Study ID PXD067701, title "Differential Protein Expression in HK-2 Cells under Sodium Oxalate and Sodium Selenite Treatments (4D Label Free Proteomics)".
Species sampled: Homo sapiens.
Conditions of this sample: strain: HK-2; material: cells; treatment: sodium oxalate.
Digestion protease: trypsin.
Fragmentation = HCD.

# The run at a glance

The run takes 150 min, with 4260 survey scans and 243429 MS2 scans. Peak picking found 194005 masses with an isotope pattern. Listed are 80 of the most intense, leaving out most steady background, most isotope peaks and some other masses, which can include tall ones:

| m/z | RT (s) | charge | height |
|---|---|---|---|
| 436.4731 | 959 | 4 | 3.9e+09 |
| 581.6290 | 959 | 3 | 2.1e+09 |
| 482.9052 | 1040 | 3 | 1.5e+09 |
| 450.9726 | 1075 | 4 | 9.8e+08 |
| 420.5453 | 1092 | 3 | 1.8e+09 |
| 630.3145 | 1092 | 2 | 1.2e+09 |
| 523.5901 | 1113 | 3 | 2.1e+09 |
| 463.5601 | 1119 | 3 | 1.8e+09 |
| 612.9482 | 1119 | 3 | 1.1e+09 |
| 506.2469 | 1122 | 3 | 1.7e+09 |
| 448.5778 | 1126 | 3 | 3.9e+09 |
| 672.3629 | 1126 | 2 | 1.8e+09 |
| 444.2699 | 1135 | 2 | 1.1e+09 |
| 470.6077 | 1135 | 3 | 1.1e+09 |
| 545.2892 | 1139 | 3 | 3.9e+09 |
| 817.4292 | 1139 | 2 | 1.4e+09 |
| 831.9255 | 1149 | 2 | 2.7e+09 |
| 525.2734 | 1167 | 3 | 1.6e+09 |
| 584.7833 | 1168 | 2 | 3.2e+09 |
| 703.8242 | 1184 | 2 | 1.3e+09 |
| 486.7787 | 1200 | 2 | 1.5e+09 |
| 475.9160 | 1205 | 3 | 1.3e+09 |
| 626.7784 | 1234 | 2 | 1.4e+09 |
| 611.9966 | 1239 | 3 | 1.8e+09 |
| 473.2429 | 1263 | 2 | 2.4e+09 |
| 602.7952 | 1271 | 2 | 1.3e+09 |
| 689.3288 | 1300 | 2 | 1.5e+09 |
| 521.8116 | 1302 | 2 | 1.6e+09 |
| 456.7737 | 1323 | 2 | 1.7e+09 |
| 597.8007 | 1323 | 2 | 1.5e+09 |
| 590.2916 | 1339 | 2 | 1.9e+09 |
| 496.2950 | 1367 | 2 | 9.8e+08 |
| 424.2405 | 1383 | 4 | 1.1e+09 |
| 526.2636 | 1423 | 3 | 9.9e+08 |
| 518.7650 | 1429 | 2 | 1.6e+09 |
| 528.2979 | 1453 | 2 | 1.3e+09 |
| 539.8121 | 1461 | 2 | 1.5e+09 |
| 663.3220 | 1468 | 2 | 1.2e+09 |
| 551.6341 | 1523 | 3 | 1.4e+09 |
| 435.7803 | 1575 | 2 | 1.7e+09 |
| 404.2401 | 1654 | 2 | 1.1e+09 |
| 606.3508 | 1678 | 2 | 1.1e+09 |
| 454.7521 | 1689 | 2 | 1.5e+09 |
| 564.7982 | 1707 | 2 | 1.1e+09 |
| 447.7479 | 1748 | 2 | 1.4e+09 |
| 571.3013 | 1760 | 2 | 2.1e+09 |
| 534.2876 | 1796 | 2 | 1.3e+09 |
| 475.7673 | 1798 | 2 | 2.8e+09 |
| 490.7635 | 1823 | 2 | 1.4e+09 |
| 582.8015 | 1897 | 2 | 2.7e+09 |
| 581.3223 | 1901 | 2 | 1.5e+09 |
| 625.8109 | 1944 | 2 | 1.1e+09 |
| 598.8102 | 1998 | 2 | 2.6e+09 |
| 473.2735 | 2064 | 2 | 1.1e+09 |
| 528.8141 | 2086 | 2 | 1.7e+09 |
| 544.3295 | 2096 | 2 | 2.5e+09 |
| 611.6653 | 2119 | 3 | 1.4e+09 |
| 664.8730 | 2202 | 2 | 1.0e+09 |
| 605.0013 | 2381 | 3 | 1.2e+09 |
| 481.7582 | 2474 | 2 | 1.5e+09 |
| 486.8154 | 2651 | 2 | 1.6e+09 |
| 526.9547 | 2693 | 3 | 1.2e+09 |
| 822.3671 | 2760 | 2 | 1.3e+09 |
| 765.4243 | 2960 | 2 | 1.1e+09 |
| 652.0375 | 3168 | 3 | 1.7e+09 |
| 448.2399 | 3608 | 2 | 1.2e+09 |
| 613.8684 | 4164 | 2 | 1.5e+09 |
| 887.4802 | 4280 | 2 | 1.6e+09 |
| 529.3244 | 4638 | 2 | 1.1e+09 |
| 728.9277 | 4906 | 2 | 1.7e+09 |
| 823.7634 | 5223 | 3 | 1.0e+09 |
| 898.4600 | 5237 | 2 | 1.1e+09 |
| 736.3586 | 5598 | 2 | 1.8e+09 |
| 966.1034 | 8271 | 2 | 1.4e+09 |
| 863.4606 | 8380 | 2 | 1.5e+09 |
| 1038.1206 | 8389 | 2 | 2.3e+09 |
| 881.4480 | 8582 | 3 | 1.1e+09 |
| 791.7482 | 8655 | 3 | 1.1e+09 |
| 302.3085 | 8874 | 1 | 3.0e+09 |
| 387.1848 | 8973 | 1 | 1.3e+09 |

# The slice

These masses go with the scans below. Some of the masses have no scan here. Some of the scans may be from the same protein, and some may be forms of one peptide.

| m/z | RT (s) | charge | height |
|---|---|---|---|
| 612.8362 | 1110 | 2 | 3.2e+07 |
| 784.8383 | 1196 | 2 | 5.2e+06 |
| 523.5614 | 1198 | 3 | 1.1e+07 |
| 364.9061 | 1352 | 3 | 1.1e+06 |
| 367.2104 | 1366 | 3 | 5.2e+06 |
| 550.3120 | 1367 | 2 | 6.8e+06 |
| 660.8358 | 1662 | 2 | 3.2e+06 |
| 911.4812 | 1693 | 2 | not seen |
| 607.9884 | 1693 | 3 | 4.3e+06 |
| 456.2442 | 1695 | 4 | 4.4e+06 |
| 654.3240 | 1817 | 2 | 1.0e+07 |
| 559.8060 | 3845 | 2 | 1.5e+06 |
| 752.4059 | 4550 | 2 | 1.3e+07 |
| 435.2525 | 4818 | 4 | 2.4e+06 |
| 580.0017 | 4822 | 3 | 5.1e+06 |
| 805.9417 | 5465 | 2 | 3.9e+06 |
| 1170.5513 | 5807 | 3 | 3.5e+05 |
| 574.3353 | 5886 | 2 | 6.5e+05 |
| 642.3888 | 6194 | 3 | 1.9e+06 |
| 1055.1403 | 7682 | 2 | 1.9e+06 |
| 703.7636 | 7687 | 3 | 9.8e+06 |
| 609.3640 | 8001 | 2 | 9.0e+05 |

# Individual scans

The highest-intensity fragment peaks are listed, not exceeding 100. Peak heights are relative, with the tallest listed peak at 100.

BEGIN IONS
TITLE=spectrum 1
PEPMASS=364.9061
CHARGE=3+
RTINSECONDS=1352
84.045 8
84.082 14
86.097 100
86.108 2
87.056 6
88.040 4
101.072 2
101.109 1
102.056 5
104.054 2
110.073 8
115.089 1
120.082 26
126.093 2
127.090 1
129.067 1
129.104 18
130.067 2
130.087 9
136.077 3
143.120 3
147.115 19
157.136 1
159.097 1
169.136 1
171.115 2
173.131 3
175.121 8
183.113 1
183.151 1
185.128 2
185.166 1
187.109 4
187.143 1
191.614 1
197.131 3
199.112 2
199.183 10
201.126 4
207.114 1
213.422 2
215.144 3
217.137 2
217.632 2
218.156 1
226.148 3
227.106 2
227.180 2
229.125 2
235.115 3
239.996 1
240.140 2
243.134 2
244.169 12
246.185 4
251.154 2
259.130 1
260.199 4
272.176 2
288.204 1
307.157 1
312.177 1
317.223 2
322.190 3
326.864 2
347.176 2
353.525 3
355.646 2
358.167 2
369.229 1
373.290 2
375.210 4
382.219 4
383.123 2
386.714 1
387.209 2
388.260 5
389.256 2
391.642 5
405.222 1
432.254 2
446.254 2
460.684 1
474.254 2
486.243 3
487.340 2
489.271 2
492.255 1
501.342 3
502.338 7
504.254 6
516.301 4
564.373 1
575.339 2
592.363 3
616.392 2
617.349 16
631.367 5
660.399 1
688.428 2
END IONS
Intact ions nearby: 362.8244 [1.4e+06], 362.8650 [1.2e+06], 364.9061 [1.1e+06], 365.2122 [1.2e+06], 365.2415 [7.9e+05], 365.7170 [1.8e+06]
Assignment: QRPPLIAAVK
Certainty: 0.99
Runners-up: none in contention
Fragment annotation: 86.097 is imm. L/I; 147.115 is y(1); 129.104 is y(1)-H2O; 84.082 is imm. K-NH3; 130.087 is y(1)-NH3; 84.045 is imm. Q-NH3; 388.260 is y(4); 246.185 is y(2); 382.219 is b(3); 592.363 is b(5); 501.342 is y(5); 317.223 is y(3); 240.140 is b(4)++; 575.339 is b(5)-NH3; 688.428 is b(6)-NH3; 101.072 is a(1); 101.109 is imm. K; 191.614 is b(3)++

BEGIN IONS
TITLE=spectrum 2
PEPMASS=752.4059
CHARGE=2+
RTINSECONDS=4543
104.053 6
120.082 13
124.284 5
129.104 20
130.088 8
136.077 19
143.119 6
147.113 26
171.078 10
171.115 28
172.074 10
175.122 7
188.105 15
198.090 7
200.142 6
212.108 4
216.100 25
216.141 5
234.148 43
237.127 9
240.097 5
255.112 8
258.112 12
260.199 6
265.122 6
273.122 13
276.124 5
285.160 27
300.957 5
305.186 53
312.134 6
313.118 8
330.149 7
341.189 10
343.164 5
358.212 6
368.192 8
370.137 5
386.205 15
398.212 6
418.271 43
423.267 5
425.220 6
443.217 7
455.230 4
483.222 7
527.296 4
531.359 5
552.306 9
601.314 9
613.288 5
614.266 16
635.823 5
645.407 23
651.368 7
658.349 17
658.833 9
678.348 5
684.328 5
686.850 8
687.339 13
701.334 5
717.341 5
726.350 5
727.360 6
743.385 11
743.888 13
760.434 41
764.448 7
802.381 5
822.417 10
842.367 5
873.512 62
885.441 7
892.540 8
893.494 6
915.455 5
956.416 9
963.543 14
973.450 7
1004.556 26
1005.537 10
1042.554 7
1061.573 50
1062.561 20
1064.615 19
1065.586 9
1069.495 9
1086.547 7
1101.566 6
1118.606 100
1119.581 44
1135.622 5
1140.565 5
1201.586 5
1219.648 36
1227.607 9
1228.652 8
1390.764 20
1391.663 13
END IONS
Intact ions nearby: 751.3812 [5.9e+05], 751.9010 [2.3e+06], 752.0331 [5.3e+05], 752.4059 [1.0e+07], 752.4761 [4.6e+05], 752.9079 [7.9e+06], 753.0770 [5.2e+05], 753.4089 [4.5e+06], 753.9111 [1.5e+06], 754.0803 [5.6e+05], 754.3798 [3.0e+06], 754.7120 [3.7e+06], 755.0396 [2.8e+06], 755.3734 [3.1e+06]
Assignment: IGNTGGMLDNILASK
Certainty: 0.99
Runners-up: none in contention
Fragment annotation: 1118.606 is y(11); 873.512 is y(8); 305.186 is y(3); 1061.573 is y(10); 234.148 is y(2); 418.271 is y(4); 760.434 is y(7); 1219.648 is y(12); 171.115 is b(2); 285.160 is b(3); 1004.556 is y(9); 147.113 is y(1); 216.100 is int NT; 645.407 is y(6); 129.104 is y(1)-H2O; 658.349 is y(13)-H2O++; 614.266 is b(7)-NH3; 386.205 is b(4); 188.105 is int NT-CO; 743.888 is precursor-NH3++; 687.339 is y(14)-NH3++; 273.122 is int GNT; 743.385 is precursor-H2O++; 172.074 is int GN; 956.416 is b(10)-NH3; 601.314 is y(12)-H2O++; 658.833 is y(13)-NH3++; 1069.495 is b(11)-NH3; 130.088 is y(1)-NH3; 686.850 is y(14)-H2O++; 368.192 is b(4)-H2O; 255.112 is int GNT-H2O; 973.450 is b(10); 198.090 is int NT-H2O; 1086.547 is b(11); 483.222 is b(6)-NH3; 727.360 is b(8)-NH3; 425.220 is b(5)-H2O; 143.119 is a(2); 358.212 is a(4); 104.053 is imm. M; 1101.566 is y(11)-NH3; 531.359 is y(5); 613.288 is b(7)-H2O; 842.367 is b(9)-NH3; 343.164 is int LDN

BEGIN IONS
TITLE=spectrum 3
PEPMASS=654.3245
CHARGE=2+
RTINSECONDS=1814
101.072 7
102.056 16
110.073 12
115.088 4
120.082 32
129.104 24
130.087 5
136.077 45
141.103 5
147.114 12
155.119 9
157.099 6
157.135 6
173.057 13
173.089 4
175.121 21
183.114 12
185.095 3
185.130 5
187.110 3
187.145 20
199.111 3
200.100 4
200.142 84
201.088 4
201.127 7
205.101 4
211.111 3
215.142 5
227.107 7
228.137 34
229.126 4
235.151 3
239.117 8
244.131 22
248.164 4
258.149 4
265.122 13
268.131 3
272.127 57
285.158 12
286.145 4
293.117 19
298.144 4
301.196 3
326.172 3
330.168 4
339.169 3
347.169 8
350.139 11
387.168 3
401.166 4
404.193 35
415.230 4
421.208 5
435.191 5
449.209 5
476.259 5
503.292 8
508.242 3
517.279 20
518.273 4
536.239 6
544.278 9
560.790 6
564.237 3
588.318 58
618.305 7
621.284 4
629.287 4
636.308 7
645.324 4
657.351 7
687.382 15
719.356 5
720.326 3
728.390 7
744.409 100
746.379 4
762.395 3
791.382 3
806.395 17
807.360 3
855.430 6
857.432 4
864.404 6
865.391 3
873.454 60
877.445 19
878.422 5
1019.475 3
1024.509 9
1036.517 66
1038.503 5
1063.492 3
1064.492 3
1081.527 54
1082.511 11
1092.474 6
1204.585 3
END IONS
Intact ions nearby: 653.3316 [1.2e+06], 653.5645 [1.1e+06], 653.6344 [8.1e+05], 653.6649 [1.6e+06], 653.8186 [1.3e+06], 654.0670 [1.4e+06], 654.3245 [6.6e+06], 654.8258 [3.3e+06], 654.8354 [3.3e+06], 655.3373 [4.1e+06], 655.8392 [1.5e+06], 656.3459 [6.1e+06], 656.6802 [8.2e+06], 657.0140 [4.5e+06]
Assignment: DGVYEGVAIGGDR
Certainty: 0.99
Runners-up: none in contention
Fragment annotation: 744.409 is y(8); 1036.517 is y(10); 873.454 is y(9); 588.318 is y(6); 272.127 is b(3); 136.077 is imm. Y; 404.193 is y(4); 228.137 is int GVA; 129.104 is int GV-CO; 244.131 is a(3); 175.121 is y(1); 517.279 is y(5); 293.117 is int YE; 102.056 is imm. E; 687.382 is y(7); 265.122 is int YE-CO; 173.057 is b(2); 350.139 is int YEG; 347.169 is y(3); 157.135 is int AI-CO; 855.430 is y(9)-H2O; 157.099 is int GV; 536.239 is a(5); 449.209 is int GVYE; 435.191 is b(4); 185.130 is int AI; 645.324 is precursor-H2O++; 286.145 is y(6)-NH3++; 564.237 is b(5); 720.326 is b(7); 387.168 is y(4)-NH3

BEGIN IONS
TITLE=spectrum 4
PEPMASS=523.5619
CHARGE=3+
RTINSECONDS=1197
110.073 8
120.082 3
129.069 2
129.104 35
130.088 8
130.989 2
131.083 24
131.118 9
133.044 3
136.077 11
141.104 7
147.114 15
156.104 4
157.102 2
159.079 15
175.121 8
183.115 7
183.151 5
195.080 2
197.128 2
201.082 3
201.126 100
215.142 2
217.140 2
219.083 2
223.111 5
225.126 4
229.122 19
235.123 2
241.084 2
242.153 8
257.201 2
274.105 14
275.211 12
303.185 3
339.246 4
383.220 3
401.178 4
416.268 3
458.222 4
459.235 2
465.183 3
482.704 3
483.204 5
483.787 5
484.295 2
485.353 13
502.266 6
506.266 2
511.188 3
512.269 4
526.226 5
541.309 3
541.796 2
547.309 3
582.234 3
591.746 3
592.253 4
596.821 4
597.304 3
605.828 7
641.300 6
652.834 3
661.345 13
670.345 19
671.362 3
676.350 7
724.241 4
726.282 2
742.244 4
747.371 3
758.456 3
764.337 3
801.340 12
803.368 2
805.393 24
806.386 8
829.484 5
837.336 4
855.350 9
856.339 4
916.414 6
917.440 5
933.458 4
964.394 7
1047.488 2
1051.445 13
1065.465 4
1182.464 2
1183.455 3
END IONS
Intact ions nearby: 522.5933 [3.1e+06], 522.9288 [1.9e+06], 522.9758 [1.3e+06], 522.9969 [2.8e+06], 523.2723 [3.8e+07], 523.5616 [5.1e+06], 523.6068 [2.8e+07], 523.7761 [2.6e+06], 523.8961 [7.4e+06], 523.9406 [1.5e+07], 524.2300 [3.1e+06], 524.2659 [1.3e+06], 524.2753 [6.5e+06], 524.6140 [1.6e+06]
Assignment: SADLMSYC[+57.0215]EEHAR
Certainty: 0.99
Runners-up: none in contention
Fragment annotation: 131.083 is a(2); 159.079 is b(2); 274.105 is b(3); 1051.445 is y(8); 801.340 is y(6); 136.077 is imm. Y; 110.073 is imm. H; 175.121 is y(1); 964.394 is y(7); 641.300 is y(5); 526.226 is y(8)++; 512.269 is y(4); 401.178 is y(6)++; 592.253 is y(9)++ isotope; 482.704 is y(7)++; 133.044 is imm. C(cam); 591.746 is y(9)++; 383.220 is y(3); 1182.464 is y(9)

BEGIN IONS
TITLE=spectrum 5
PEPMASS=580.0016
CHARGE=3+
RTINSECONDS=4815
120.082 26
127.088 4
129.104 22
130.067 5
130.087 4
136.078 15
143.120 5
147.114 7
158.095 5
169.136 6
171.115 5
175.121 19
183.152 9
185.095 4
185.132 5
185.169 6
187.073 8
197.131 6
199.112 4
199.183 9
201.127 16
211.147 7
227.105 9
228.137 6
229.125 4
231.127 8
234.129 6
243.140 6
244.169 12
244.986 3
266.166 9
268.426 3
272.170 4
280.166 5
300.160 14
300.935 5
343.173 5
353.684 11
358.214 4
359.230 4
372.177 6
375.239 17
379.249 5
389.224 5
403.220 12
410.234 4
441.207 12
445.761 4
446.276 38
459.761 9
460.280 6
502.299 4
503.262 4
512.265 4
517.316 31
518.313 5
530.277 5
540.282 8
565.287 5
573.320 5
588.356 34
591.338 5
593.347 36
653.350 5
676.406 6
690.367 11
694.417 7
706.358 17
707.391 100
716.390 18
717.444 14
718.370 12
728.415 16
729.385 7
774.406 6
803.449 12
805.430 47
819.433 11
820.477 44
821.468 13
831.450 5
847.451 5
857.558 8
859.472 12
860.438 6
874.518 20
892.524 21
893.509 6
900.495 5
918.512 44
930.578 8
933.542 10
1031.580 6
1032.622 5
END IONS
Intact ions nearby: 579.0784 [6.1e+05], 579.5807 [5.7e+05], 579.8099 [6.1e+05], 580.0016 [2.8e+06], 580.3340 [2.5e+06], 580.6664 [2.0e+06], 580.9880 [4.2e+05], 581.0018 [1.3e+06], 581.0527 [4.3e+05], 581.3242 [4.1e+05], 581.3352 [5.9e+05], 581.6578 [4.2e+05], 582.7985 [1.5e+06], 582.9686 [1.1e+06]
Assignment: KHPEVDVLINFASLR
Certainty: 0.99
Runners-up: none in contention
Fragment annotation: 707.391 is y(6); 805.430 is b(7); 820.477 is y(7); 918.512 is b(8); 446.276 is y(4); 593.347 is y(5); 120.082 is imm. F; 175.121 is y(1); 375.239 is y(3); 706.358 is b(6); 201.127 is int SL; 728.415 is y(13)-NH3++; 403.220 is b(7)++; 803.449 is y(7)-NH3; 353.684 is b(6)++; 690.367 is y(6)-NH3; 227.105 is int PE; 266.166 is b(2); 459.761 is b(8)++; 228.137 is int IN; 573.320 is b(10)++; 158.095 is y(1)-NH3; 900.495 is b(8)-H2O; 591.338 is b(5); 1032.622 is y(9); 358.214 is y(3)-NH3

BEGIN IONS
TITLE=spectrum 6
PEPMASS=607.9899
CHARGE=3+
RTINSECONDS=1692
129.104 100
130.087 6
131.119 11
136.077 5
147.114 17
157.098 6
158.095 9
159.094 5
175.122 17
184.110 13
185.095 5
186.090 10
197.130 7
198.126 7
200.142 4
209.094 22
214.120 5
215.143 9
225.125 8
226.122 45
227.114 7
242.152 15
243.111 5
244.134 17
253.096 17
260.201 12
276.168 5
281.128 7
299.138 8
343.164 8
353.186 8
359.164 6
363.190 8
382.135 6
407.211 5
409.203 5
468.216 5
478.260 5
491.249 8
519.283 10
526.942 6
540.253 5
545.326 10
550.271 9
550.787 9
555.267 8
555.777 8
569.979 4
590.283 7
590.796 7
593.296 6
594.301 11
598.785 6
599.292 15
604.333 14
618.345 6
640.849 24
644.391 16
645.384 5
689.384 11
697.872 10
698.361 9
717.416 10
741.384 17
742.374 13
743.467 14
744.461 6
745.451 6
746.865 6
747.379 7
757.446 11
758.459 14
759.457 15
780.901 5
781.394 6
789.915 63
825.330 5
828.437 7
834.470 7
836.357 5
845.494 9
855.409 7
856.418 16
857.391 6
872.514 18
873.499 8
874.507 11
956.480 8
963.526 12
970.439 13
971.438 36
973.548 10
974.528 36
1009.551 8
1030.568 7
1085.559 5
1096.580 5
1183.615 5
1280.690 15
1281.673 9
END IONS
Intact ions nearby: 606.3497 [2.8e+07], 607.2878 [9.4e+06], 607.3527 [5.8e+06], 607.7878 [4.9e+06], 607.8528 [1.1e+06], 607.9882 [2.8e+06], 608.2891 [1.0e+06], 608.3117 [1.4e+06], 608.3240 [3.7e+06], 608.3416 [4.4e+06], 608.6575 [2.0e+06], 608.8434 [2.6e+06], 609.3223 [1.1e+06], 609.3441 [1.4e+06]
Assignment: DKPSNPSSHEVVAWIR
Certainty: 0.99
Runners-up: none in contention
Fragment annotation: 789.915 is y(14)++; 226.122 is b(2)-H2O; 640.849 is y(11)++; 872.514 is y(7); 175.122 is y(1); 741.384 is y(13)++; 244.134 is b(2); 644.391 is y(5); 1280.690 is y(11); 743.467 is y(6); 697.872 is y(12)++; 545.326 is y(4); 158.095 is y(1)-NH3; 299.138 is int PSN; 281.128 is int PSN-H2O; 781.394 is y(14)-NH3++; 526.942 is y(14)+++; 540.253 is b(10)++; 159.094 is imm. W; 780.901 is y(14)-H2O++

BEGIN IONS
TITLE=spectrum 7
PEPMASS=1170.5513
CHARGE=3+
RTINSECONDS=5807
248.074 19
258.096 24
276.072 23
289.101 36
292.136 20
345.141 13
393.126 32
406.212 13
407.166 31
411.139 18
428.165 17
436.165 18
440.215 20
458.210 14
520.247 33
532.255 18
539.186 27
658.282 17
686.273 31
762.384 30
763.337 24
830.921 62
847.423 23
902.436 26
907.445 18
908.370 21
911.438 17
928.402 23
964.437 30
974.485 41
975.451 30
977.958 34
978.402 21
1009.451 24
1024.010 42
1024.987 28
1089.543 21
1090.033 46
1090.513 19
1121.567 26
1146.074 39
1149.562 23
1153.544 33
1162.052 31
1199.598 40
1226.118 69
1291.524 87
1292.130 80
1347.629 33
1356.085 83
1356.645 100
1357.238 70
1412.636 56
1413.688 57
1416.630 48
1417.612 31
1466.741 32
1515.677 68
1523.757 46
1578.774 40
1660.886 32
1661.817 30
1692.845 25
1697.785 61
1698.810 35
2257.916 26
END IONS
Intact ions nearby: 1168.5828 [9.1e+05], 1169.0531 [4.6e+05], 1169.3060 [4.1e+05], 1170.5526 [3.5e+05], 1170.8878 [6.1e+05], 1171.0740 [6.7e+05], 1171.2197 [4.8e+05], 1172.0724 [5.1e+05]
Assignment: YSC[+57.0215]QFIEMC[+57.0215]LMVTADHGPAVSGAHNTIIC[+57.0215]AR
Certainty: 0.90
Runners-up: none in contention
Fragment annotation: 830.921 is y(16)++; 1523.757 is y(15); 1024.010 is y(20)++; 974.485 is y(19)++; 1199.598 is y(11); 1146.074 is y(22)++; 1347.629 is y(25)-NH3++; 1466.741 is y(14); 393.126 is b(3)-H2O; 686.273 is b(5); 407.166 is int DHGP; 762.384 is y(15)++; 539.186 is b(4); 928.402 is b(7); 1089.543 is y(21)++; 411.139 is b(3); 436.165 is int C[+57.0215]QF

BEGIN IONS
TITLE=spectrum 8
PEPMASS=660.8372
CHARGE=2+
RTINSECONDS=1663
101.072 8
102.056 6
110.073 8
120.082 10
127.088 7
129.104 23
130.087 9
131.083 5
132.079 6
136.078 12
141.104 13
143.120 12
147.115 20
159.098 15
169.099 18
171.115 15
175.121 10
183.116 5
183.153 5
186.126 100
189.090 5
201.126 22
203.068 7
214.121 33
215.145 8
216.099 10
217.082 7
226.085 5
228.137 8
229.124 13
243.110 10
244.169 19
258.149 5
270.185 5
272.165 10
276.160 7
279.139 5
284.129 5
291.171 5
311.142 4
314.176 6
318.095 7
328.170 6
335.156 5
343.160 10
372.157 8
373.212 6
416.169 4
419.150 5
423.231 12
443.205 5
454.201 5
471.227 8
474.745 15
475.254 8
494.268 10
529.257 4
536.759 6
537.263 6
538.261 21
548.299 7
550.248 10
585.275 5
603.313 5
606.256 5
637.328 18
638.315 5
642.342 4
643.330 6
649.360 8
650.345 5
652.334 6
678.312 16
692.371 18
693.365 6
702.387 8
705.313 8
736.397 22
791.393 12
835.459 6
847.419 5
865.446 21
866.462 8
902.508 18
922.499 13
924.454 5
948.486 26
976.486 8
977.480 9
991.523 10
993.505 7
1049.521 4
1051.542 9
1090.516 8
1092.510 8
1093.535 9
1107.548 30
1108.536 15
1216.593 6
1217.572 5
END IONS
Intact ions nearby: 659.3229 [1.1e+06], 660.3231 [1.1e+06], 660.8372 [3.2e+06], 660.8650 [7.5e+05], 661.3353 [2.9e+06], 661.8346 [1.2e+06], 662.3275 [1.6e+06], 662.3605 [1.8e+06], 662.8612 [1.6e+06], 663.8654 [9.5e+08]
Assignment: NVNQEVVDFEK
Certainty: 0.99
Runners-up: none in contention
Fragment annotation: 186.126 is a(2); 214.121 is b(2); 1107.548 is y(9); 129.104 is y(1)-H2O; 736.397 is y(6); 538.261 is y(4); 865.446 is y(7); 147.115 is y(1); 637.328 is y(5); 423.231 is y(3); 120.082 is imm. F; 130.087 is y(1)-NH3; 471.227 is int VNQE; 101.072 is imm. Q; 976.486 is y(8)-NH3; 1090.516 is y(9)-NH3; 372.157 is int NQE; 993.505 is y(8); 276.160 is y(2); 314.176 is int VVD; 102.056 is imm. E; 328.170 is b(3); 847.419 is y(7)-H2O; 258.149 is y(2)-H2O; 585.275 is b(5); 311.142 is b(3)-NH3

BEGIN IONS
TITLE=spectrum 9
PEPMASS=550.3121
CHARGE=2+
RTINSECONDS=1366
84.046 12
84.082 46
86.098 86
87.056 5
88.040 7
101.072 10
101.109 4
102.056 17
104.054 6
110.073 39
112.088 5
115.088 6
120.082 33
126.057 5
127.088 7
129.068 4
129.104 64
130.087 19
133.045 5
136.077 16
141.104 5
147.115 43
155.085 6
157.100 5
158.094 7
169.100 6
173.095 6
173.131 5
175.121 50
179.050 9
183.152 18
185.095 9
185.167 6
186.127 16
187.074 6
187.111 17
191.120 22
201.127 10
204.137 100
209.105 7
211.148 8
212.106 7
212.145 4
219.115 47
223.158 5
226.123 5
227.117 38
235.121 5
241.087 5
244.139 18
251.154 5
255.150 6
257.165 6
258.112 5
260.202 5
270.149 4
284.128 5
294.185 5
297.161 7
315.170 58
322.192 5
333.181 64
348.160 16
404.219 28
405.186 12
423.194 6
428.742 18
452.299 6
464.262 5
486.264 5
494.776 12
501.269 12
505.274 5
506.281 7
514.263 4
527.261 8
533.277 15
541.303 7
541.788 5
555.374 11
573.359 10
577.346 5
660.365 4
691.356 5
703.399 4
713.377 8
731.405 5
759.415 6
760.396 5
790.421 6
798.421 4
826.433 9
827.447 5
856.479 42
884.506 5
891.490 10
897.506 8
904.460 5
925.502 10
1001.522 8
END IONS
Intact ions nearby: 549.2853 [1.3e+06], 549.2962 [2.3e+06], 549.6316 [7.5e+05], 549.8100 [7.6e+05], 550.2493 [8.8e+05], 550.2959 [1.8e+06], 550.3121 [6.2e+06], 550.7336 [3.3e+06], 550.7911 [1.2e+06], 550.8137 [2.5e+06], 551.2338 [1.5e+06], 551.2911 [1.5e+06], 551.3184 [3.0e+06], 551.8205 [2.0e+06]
Assignment: SRPGEWLVR
Certainty: 0.98
Runners-up: none in contention
Fragment annotation: 86.098 is imm. L/I; 175.121 is y(1); 856.479 is y(7); 227.117 is b(2)-NH3; 428.742 is y(7)++; 102.056 is imm. E; 84.046 is imm. E-H2O; 573.359 is y(4); 925.502 is b(8); 826.433 is b(7); 527.261 is b(5); 897.506 is a(8); 541.303 is precursor-H2O++; 158.094 is y(1)-NH3; 257.165 is y(2)-NH3; 759.415 is y(6); 112.088 is imm. R-NH3; 284.128 is int PGE

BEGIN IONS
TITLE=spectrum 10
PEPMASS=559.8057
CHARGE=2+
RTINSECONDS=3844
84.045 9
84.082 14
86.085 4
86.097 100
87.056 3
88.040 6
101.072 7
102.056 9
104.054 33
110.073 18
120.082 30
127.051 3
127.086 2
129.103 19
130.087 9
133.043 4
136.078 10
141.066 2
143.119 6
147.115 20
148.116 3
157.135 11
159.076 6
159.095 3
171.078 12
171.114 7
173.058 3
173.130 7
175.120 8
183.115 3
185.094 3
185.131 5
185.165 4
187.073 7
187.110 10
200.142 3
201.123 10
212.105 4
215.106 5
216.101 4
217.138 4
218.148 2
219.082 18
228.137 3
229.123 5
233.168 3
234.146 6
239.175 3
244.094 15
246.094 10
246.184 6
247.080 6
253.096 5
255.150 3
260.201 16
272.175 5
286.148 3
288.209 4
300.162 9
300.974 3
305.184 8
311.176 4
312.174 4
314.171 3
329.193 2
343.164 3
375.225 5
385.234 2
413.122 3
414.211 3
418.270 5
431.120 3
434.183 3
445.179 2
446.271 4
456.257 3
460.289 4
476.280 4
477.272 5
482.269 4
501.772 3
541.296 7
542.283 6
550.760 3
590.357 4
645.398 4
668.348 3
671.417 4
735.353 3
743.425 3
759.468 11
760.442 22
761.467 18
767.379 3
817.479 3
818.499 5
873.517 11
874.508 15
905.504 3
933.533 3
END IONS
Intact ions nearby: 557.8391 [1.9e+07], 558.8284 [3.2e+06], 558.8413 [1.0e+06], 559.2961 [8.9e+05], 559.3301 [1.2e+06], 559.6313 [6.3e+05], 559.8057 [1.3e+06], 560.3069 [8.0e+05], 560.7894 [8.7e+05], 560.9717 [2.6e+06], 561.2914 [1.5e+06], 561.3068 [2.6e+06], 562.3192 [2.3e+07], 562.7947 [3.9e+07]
Relative to scan 2, this peptide measures about 385.20 Da lighter. Recurring here: that scan's y(1), y(2), y(3), y(4), y(6), y(7) and y(8).
Assignment: GGMLDNILASK
Certainty: 0.85
Runners-up: something unlisted - 0.15
Fragment annotation: 86.097 is imm. L/I; 104.054 is imm. M; 760.442 is y(7); 147.115 is y(1); 129.103 is y(1)-H2O; 84.082 is imm. K-NH3; 873.517 is y(8); 246.094 is b(3); 130.087 is y(1)-NH3; 305.184 is y(3); 88.040 is imm. D; 234.146 is y(2); 418.270 is y(4); 645.398 is y(6); 87.056 is a(2); 343.164 is int LDN; 148.116 is y(1) isotope

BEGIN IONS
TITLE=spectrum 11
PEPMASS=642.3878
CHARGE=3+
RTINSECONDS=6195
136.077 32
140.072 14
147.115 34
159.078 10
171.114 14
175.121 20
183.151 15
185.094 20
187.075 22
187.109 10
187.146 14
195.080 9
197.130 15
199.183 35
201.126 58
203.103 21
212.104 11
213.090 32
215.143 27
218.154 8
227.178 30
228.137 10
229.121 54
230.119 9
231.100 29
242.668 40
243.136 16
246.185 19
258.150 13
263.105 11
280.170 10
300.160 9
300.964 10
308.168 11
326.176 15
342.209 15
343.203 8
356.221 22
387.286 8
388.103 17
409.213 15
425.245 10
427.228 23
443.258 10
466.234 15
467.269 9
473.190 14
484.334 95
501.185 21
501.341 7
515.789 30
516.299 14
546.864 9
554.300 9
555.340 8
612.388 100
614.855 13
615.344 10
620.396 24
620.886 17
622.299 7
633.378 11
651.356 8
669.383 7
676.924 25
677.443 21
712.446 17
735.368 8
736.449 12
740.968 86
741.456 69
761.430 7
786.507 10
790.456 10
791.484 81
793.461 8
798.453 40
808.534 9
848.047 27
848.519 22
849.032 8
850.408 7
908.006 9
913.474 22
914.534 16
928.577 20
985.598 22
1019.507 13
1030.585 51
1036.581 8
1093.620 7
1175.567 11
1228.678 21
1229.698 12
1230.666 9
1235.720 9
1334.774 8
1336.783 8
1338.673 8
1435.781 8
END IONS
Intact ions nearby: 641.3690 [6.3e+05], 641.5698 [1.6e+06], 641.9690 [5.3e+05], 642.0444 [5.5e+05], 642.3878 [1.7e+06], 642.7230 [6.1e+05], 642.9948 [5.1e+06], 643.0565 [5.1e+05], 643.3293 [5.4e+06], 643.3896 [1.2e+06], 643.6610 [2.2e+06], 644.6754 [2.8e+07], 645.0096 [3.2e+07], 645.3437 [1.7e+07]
Compared with scan 1, the neutral mass is about 832.45 Da heavier. The peaks in common include scan 1's y(1), y(2) and y(5).
Assignment: ETLTGALFQRPPLIAAVK
Certainty: 0.99
Runners-up: none in contention
Fragment annotation: 740.968 is y(14)++; 791.484 is y(15)++; 147.115 is y(1); 213.090 is b(2)-H2O; 231.100 is b(2); 676.924 is y(12)++; 620.396 is y(11)++; 427.228 is b(4)-H2O; 203.103 is a(2); 246.185 is y(2); 712.446 is y(13)++; 326.176 is b(3)-H2O; 808.534 is y(8); 501.341 is y(5)

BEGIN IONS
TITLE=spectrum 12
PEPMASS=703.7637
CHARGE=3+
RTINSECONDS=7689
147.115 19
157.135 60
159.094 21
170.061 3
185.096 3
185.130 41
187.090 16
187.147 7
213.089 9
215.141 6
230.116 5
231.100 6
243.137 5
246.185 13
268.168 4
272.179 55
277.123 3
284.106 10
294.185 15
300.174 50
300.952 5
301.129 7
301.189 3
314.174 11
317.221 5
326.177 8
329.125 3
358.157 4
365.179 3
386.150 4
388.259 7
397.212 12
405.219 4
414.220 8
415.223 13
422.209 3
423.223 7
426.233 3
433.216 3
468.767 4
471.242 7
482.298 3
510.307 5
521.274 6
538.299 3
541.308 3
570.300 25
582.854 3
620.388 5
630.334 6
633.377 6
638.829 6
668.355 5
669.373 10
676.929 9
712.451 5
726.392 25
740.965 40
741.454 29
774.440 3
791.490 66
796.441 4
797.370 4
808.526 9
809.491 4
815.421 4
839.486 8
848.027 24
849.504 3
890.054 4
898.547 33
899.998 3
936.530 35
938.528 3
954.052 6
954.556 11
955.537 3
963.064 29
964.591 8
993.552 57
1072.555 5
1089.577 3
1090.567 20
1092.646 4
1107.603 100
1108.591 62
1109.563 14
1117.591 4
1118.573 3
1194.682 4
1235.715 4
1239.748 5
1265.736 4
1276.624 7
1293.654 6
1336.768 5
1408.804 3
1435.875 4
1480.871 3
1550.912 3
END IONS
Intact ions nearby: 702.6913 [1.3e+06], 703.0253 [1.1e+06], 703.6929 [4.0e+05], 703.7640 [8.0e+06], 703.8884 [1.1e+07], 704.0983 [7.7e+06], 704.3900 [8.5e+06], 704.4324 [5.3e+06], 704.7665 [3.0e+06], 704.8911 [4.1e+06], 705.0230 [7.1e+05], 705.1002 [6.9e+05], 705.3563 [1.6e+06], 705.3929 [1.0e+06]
Compared with scan 11, this peptide measures about 184.13 Da heavier. Shared peaks include that scan's y(1), y(2), y(8), y(11)++, y(12)++, y(13)++, y(14)++ and y(15)++. Moved by the same mass: that scan's b(2) to 415.223 (b(4) here).
Assignment: ALETLTGALFQRPPLIAAVK
Certainty: 0.99
Runners-up: none in contention
Fragment annotation: 791.490 is y(15)++; 157.135 is a(2); 185.130 is b(2); 740.965 is y(14)++; 898.547 is y(17)++; 963.064 is y(18)++; 848.027 is y(16)++; 147.115 is y(1); 246.185 is y(2); 415.223 is b(4); 397.212 is b(4)-H2O; 954.556 is y(18)-NH3++; 314.174 is b(3); 808.526 is y(8); 676.929 is y(12)++; 388.259 is y(4); 954.052 is y(18)-H2O++; 712.451 is y(13)++; 1239.748 is y(11); 668.355 is b(7)-H2O; 620.388 is y(11)++; 510.307 is b(5)-H2O; 317.221 is y(3); 230.116 is int TGA; 796.441 is b(15)-NH3++; 890.054 is y(17)-NH3++

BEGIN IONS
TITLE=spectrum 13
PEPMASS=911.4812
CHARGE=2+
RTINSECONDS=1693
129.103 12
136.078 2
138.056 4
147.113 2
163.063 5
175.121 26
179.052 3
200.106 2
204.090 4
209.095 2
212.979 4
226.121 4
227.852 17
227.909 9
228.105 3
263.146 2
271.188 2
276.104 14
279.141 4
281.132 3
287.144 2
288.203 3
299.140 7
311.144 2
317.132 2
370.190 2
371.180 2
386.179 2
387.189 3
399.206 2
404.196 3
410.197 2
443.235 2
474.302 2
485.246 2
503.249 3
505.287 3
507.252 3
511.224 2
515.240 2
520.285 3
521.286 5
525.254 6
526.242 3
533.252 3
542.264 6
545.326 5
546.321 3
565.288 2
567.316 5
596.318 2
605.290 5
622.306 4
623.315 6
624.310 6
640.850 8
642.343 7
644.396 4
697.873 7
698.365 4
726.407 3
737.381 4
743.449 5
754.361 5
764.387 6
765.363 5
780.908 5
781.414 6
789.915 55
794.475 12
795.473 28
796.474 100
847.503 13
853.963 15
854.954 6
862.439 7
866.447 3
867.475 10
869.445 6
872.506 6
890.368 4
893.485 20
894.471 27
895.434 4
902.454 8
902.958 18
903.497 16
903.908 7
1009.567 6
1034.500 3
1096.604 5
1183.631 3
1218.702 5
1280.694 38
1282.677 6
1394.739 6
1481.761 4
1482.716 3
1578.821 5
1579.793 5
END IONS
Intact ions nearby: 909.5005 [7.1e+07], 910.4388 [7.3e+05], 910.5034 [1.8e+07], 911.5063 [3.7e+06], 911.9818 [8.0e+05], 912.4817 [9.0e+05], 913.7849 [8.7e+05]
Same neutral mass as scan 6, in a different charge state and at about the same time. Shared peaks include scan 6's y(1), y(4), y(5), y(7), y(11), y(11)++, y(12)++ and y(14)++.
Assignment: DKPSNPSSHEVVAWIR
Certainty: 0.99
Runners-up: none in contention
Fragment annotation: 789.915 is y(14)++; 1280.694 is y(11); 175.121 is y(1); 902.958 is precursor-NH3++; 853.963 is y(15)++; 640.850 is y(11)++; 697.873 is y(12)++; 299.140 is int PSN; 1009.567 is y(8); 542.264 is b(5); 781.414 is y(14)-NH3++; 1394.739 is y(12); 872.506 is y(7); 545.326 is y(4); 1578.821 is y(14); 780.908 is y(14)-H2O++; 1096.604 is y(9); 1481.761 is y(13); 644.396 is y(5); 226.121 is b(2)-H2O; 1183.631 is y(10); 505.287 is y(8)++; 288.203 is y(2)

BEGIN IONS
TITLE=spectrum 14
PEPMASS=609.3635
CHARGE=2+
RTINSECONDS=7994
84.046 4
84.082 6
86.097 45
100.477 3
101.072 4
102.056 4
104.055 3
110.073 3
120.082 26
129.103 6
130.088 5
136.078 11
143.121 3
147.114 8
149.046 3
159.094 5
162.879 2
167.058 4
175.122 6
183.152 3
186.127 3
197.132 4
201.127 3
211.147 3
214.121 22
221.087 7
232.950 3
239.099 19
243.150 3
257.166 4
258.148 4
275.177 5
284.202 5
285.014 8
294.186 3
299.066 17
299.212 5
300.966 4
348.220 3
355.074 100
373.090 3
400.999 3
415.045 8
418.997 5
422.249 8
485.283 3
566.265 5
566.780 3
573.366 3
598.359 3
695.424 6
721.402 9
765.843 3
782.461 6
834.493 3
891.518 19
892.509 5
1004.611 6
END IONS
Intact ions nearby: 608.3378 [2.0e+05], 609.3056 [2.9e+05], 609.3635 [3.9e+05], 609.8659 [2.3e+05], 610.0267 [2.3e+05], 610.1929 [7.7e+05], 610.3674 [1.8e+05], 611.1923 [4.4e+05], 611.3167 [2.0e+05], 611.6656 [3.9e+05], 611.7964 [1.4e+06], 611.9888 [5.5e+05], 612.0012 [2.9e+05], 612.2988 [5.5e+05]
Assignment: GGVLGLLWFQK
Certainty: 0.99
Runners-up: none in contention
Fragment annotation: 86.097 is imm. L/I; 120.082 is imm. F; 214.121 is b(3); 891.518 is y(7); 721.402 is y(5); 422.249 is y(3); 147.114 is y(1); 1004.611 is y(8); 84.082 is imm. K-NH3; 129.103 is y(1)-H2O; 275.177 is y(2); 159.094 is imm. W; 130.088 is y(1)-NH3; 284.202 is int LGL; 101.072 is imm. Q; 257.166 is y(2)-H2O; 258.148 is y(2)-NH3; 84.046 is imm. Q-NH3; 834.493 is y(6); 186.127 is a(3)

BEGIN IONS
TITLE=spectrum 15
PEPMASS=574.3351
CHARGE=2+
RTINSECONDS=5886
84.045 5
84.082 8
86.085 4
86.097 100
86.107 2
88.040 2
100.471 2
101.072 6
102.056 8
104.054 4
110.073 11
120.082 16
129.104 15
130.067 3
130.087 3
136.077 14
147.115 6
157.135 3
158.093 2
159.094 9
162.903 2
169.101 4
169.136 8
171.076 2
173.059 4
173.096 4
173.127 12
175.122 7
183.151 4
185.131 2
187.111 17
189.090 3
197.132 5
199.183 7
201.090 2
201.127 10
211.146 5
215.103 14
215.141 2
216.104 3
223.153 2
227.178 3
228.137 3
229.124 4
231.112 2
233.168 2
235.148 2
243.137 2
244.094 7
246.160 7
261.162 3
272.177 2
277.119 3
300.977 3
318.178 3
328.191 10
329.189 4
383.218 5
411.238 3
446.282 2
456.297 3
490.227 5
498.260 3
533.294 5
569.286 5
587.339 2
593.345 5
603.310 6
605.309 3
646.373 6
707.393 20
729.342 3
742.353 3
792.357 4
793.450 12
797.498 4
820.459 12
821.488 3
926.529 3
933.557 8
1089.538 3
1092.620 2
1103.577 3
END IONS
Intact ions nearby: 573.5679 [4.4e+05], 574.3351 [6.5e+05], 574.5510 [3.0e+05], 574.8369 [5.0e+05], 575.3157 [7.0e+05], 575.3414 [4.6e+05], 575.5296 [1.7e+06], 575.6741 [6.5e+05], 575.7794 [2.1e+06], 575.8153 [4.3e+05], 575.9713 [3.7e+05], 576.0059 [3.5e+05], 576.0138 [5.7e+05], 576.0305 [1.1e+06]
Relative to scan 5, the neutral mass is about 590.33 Da lighter. Recurring here: that scan's y(1), y(4), y(5), y(6) and y(7). Moved by the same mass: that scan's b(7) to 215.103 (b(2) here), b(8) to 328.191 (b(3) here).
Assignment: DVLINFASLR
Certainty: 0.99
Runners-up: none in contention
Fragment annotation: 86.097 is imm. L/I; 707.393 is y(6); 187.111 is a(2); 120.082 is imm. F; 215.103 is b(2); 820.459 is y(7); 328.191 is b(3); 933.557 is y(8); 175.122 is y(1); 593.345 is y(5); 446.282 is y(4); 88.040 is a(1); 158.093 is y(1)-NH3

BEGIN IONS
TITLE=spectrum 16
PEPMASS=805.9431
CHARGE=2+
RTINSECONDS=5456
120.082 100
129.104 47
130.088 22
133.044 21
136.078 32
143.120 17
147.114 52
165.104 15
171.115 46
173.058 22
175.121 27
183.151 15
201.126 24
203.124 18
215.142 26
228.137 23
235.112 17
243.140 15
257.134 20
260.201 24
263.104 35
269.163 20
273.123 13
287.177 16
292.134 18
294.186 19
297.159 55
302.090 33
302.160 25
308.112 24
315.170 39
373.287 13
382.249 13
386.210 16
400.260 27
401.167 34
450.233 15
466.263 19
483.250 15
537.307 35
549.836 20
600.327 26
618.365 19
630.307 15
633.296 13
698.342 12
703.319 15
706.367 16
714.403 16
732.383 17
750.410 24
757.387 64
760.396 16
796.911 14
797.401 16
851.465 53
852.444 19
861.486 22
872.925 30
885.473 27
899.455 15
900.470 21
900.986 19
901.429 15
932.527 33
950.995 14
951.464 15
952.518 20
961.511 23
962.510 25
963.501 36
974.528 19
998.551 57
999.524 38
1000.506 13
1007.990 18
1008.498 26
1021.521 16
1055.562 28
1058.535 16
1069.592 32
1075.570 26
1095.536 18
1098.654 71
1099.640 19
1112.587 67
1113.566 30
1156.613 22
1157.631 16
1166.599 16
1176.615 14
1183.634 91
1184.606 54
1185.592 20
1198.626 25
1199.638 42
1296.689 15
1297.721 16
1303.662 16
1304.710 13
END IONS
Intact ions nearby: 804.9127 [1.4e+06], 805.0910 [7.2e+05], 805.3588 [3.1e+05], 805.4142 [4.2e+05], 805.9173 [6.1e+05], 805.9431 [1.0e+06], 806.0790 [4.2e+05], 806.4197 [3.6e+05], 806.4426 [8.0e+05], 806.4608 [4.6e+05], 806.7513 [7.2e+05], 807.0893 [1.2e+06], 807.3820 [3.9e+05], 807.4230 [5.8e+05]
Assignment: IGGSIANFTNVAATFK
Certainty: 0.99
Runners-up: none in contention
Fragment annotation: 120.082 is imm. F; 1183.634 is y(11); 1112.587 is y(10); 998.551 is y(9); 297.159 is b(4)-H2O; 851.465 is y(8); 147.114 is y(1); 129.104 is y(1)-H2O; 171.115 is b(2); 1199.638 is b(13)-NH3; 315.170 is b(4); 537.307 is y(5); 1198.626 is b(13)-H2O; 750.410 is y(7); 228.137 is b(3); 130.088 is y(1)-NH3; 466.263 is y(4); 618.365 is y(6)-H2O; 294.186 is y(2); 1095.536 is y(10)-NH3; 143.120 is a(2); 1166.599 is y(11)-NH3; 760.396 is b(8); 386.210 is int SIAN; 1296.689 is y(12); 796.911 is precursor-H2O++

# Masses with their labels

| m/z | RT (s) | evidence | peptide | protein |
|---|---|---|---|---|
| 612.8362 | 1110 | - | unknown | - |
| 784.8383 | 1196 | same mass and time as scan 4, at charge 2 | SADLMSYC[+57.0215]EEHAR | GNG12 |
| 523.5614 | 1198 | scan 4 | SADLMSYC[+57.0215]EEHAR | GNG12 |
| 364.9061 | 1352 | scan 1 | QRPPLIAAVK | DKC1 |
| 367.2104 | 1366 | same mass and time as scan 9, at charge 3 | SRPGEWLVR | HTATIP2 |
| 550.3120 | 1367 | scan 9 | SRPGEWLVR | HTATIP2 |
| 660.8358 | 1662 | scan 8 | NVNQEVVDFEK | HTATIP2 |
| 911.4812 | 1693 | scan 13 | DKPSNPSSHEVVAWIR | DKC1 |
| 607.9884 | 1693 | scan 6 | DKPSNPSSHEVVAWIR | DKC1 |
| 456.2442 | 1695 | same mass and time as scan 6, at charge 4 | DKPSNPSSHEVVAWIR | DKC1 |
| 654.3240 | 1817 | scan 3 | DGVYEGVAIGGDR | ACLY |
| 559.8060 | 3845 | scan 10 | GGMLDNILASK | ACLY |
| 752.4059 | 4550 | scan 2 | IGNTGGMLDNILASK | ACLY |
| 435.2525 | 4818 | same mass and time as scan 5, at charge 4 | KHPEVDVLINFASLR | ACLY |
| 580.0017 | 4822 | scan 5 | KHPEVDVLINFASLR | ACLY |
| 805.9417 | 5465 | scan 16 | IGGSIANFTNVAATFK | ACLY |
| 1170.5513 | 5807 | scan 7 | YSC[+57.0215]QFIEMC[+57.0215]LMVTADHGPAVSGAHNTIIC[+57.0215]AR | ACLY |
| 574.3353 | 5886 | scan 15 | DVLINFASLR | ACLY |
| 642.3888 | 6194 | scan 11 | ETLTGALFQRPPLIAAVK | DKC1 |
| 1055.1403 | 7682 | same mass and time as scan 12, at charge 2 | ALETLTGALFQRPPLIAAVK | DKC1 |
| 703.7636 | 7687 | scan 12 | ALETLTGALFQRPPLIAAVK | DKC1 |
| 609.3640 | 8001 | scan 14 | GGVLGLLWFQK | ACLY |

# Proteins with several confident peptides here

- Scans 1, 6, 11, 12 and 13: 4 peptides of H/ACA ribonucleoprotein complex subunit DKC1 (DKC1, O60832). These scans cover residues 95-110 and 172-191 of its 514 residues.
- Scans 2, 3, 5, 7, 10, 14, 15 and 16: 8 peptides of ATP-citrate synthase (ACLY, P53396). These scans cover residues 340-355, 562-576, 636-650, 679-691, 870-880 and 885-915 of its 1101 residues.
- Scans 8 and 9: 2 peptides of Protein HTATIP2 (HTATIP2, Q9BUP3). These scans cover residues 64-74 and 177-185 of its 242 residues.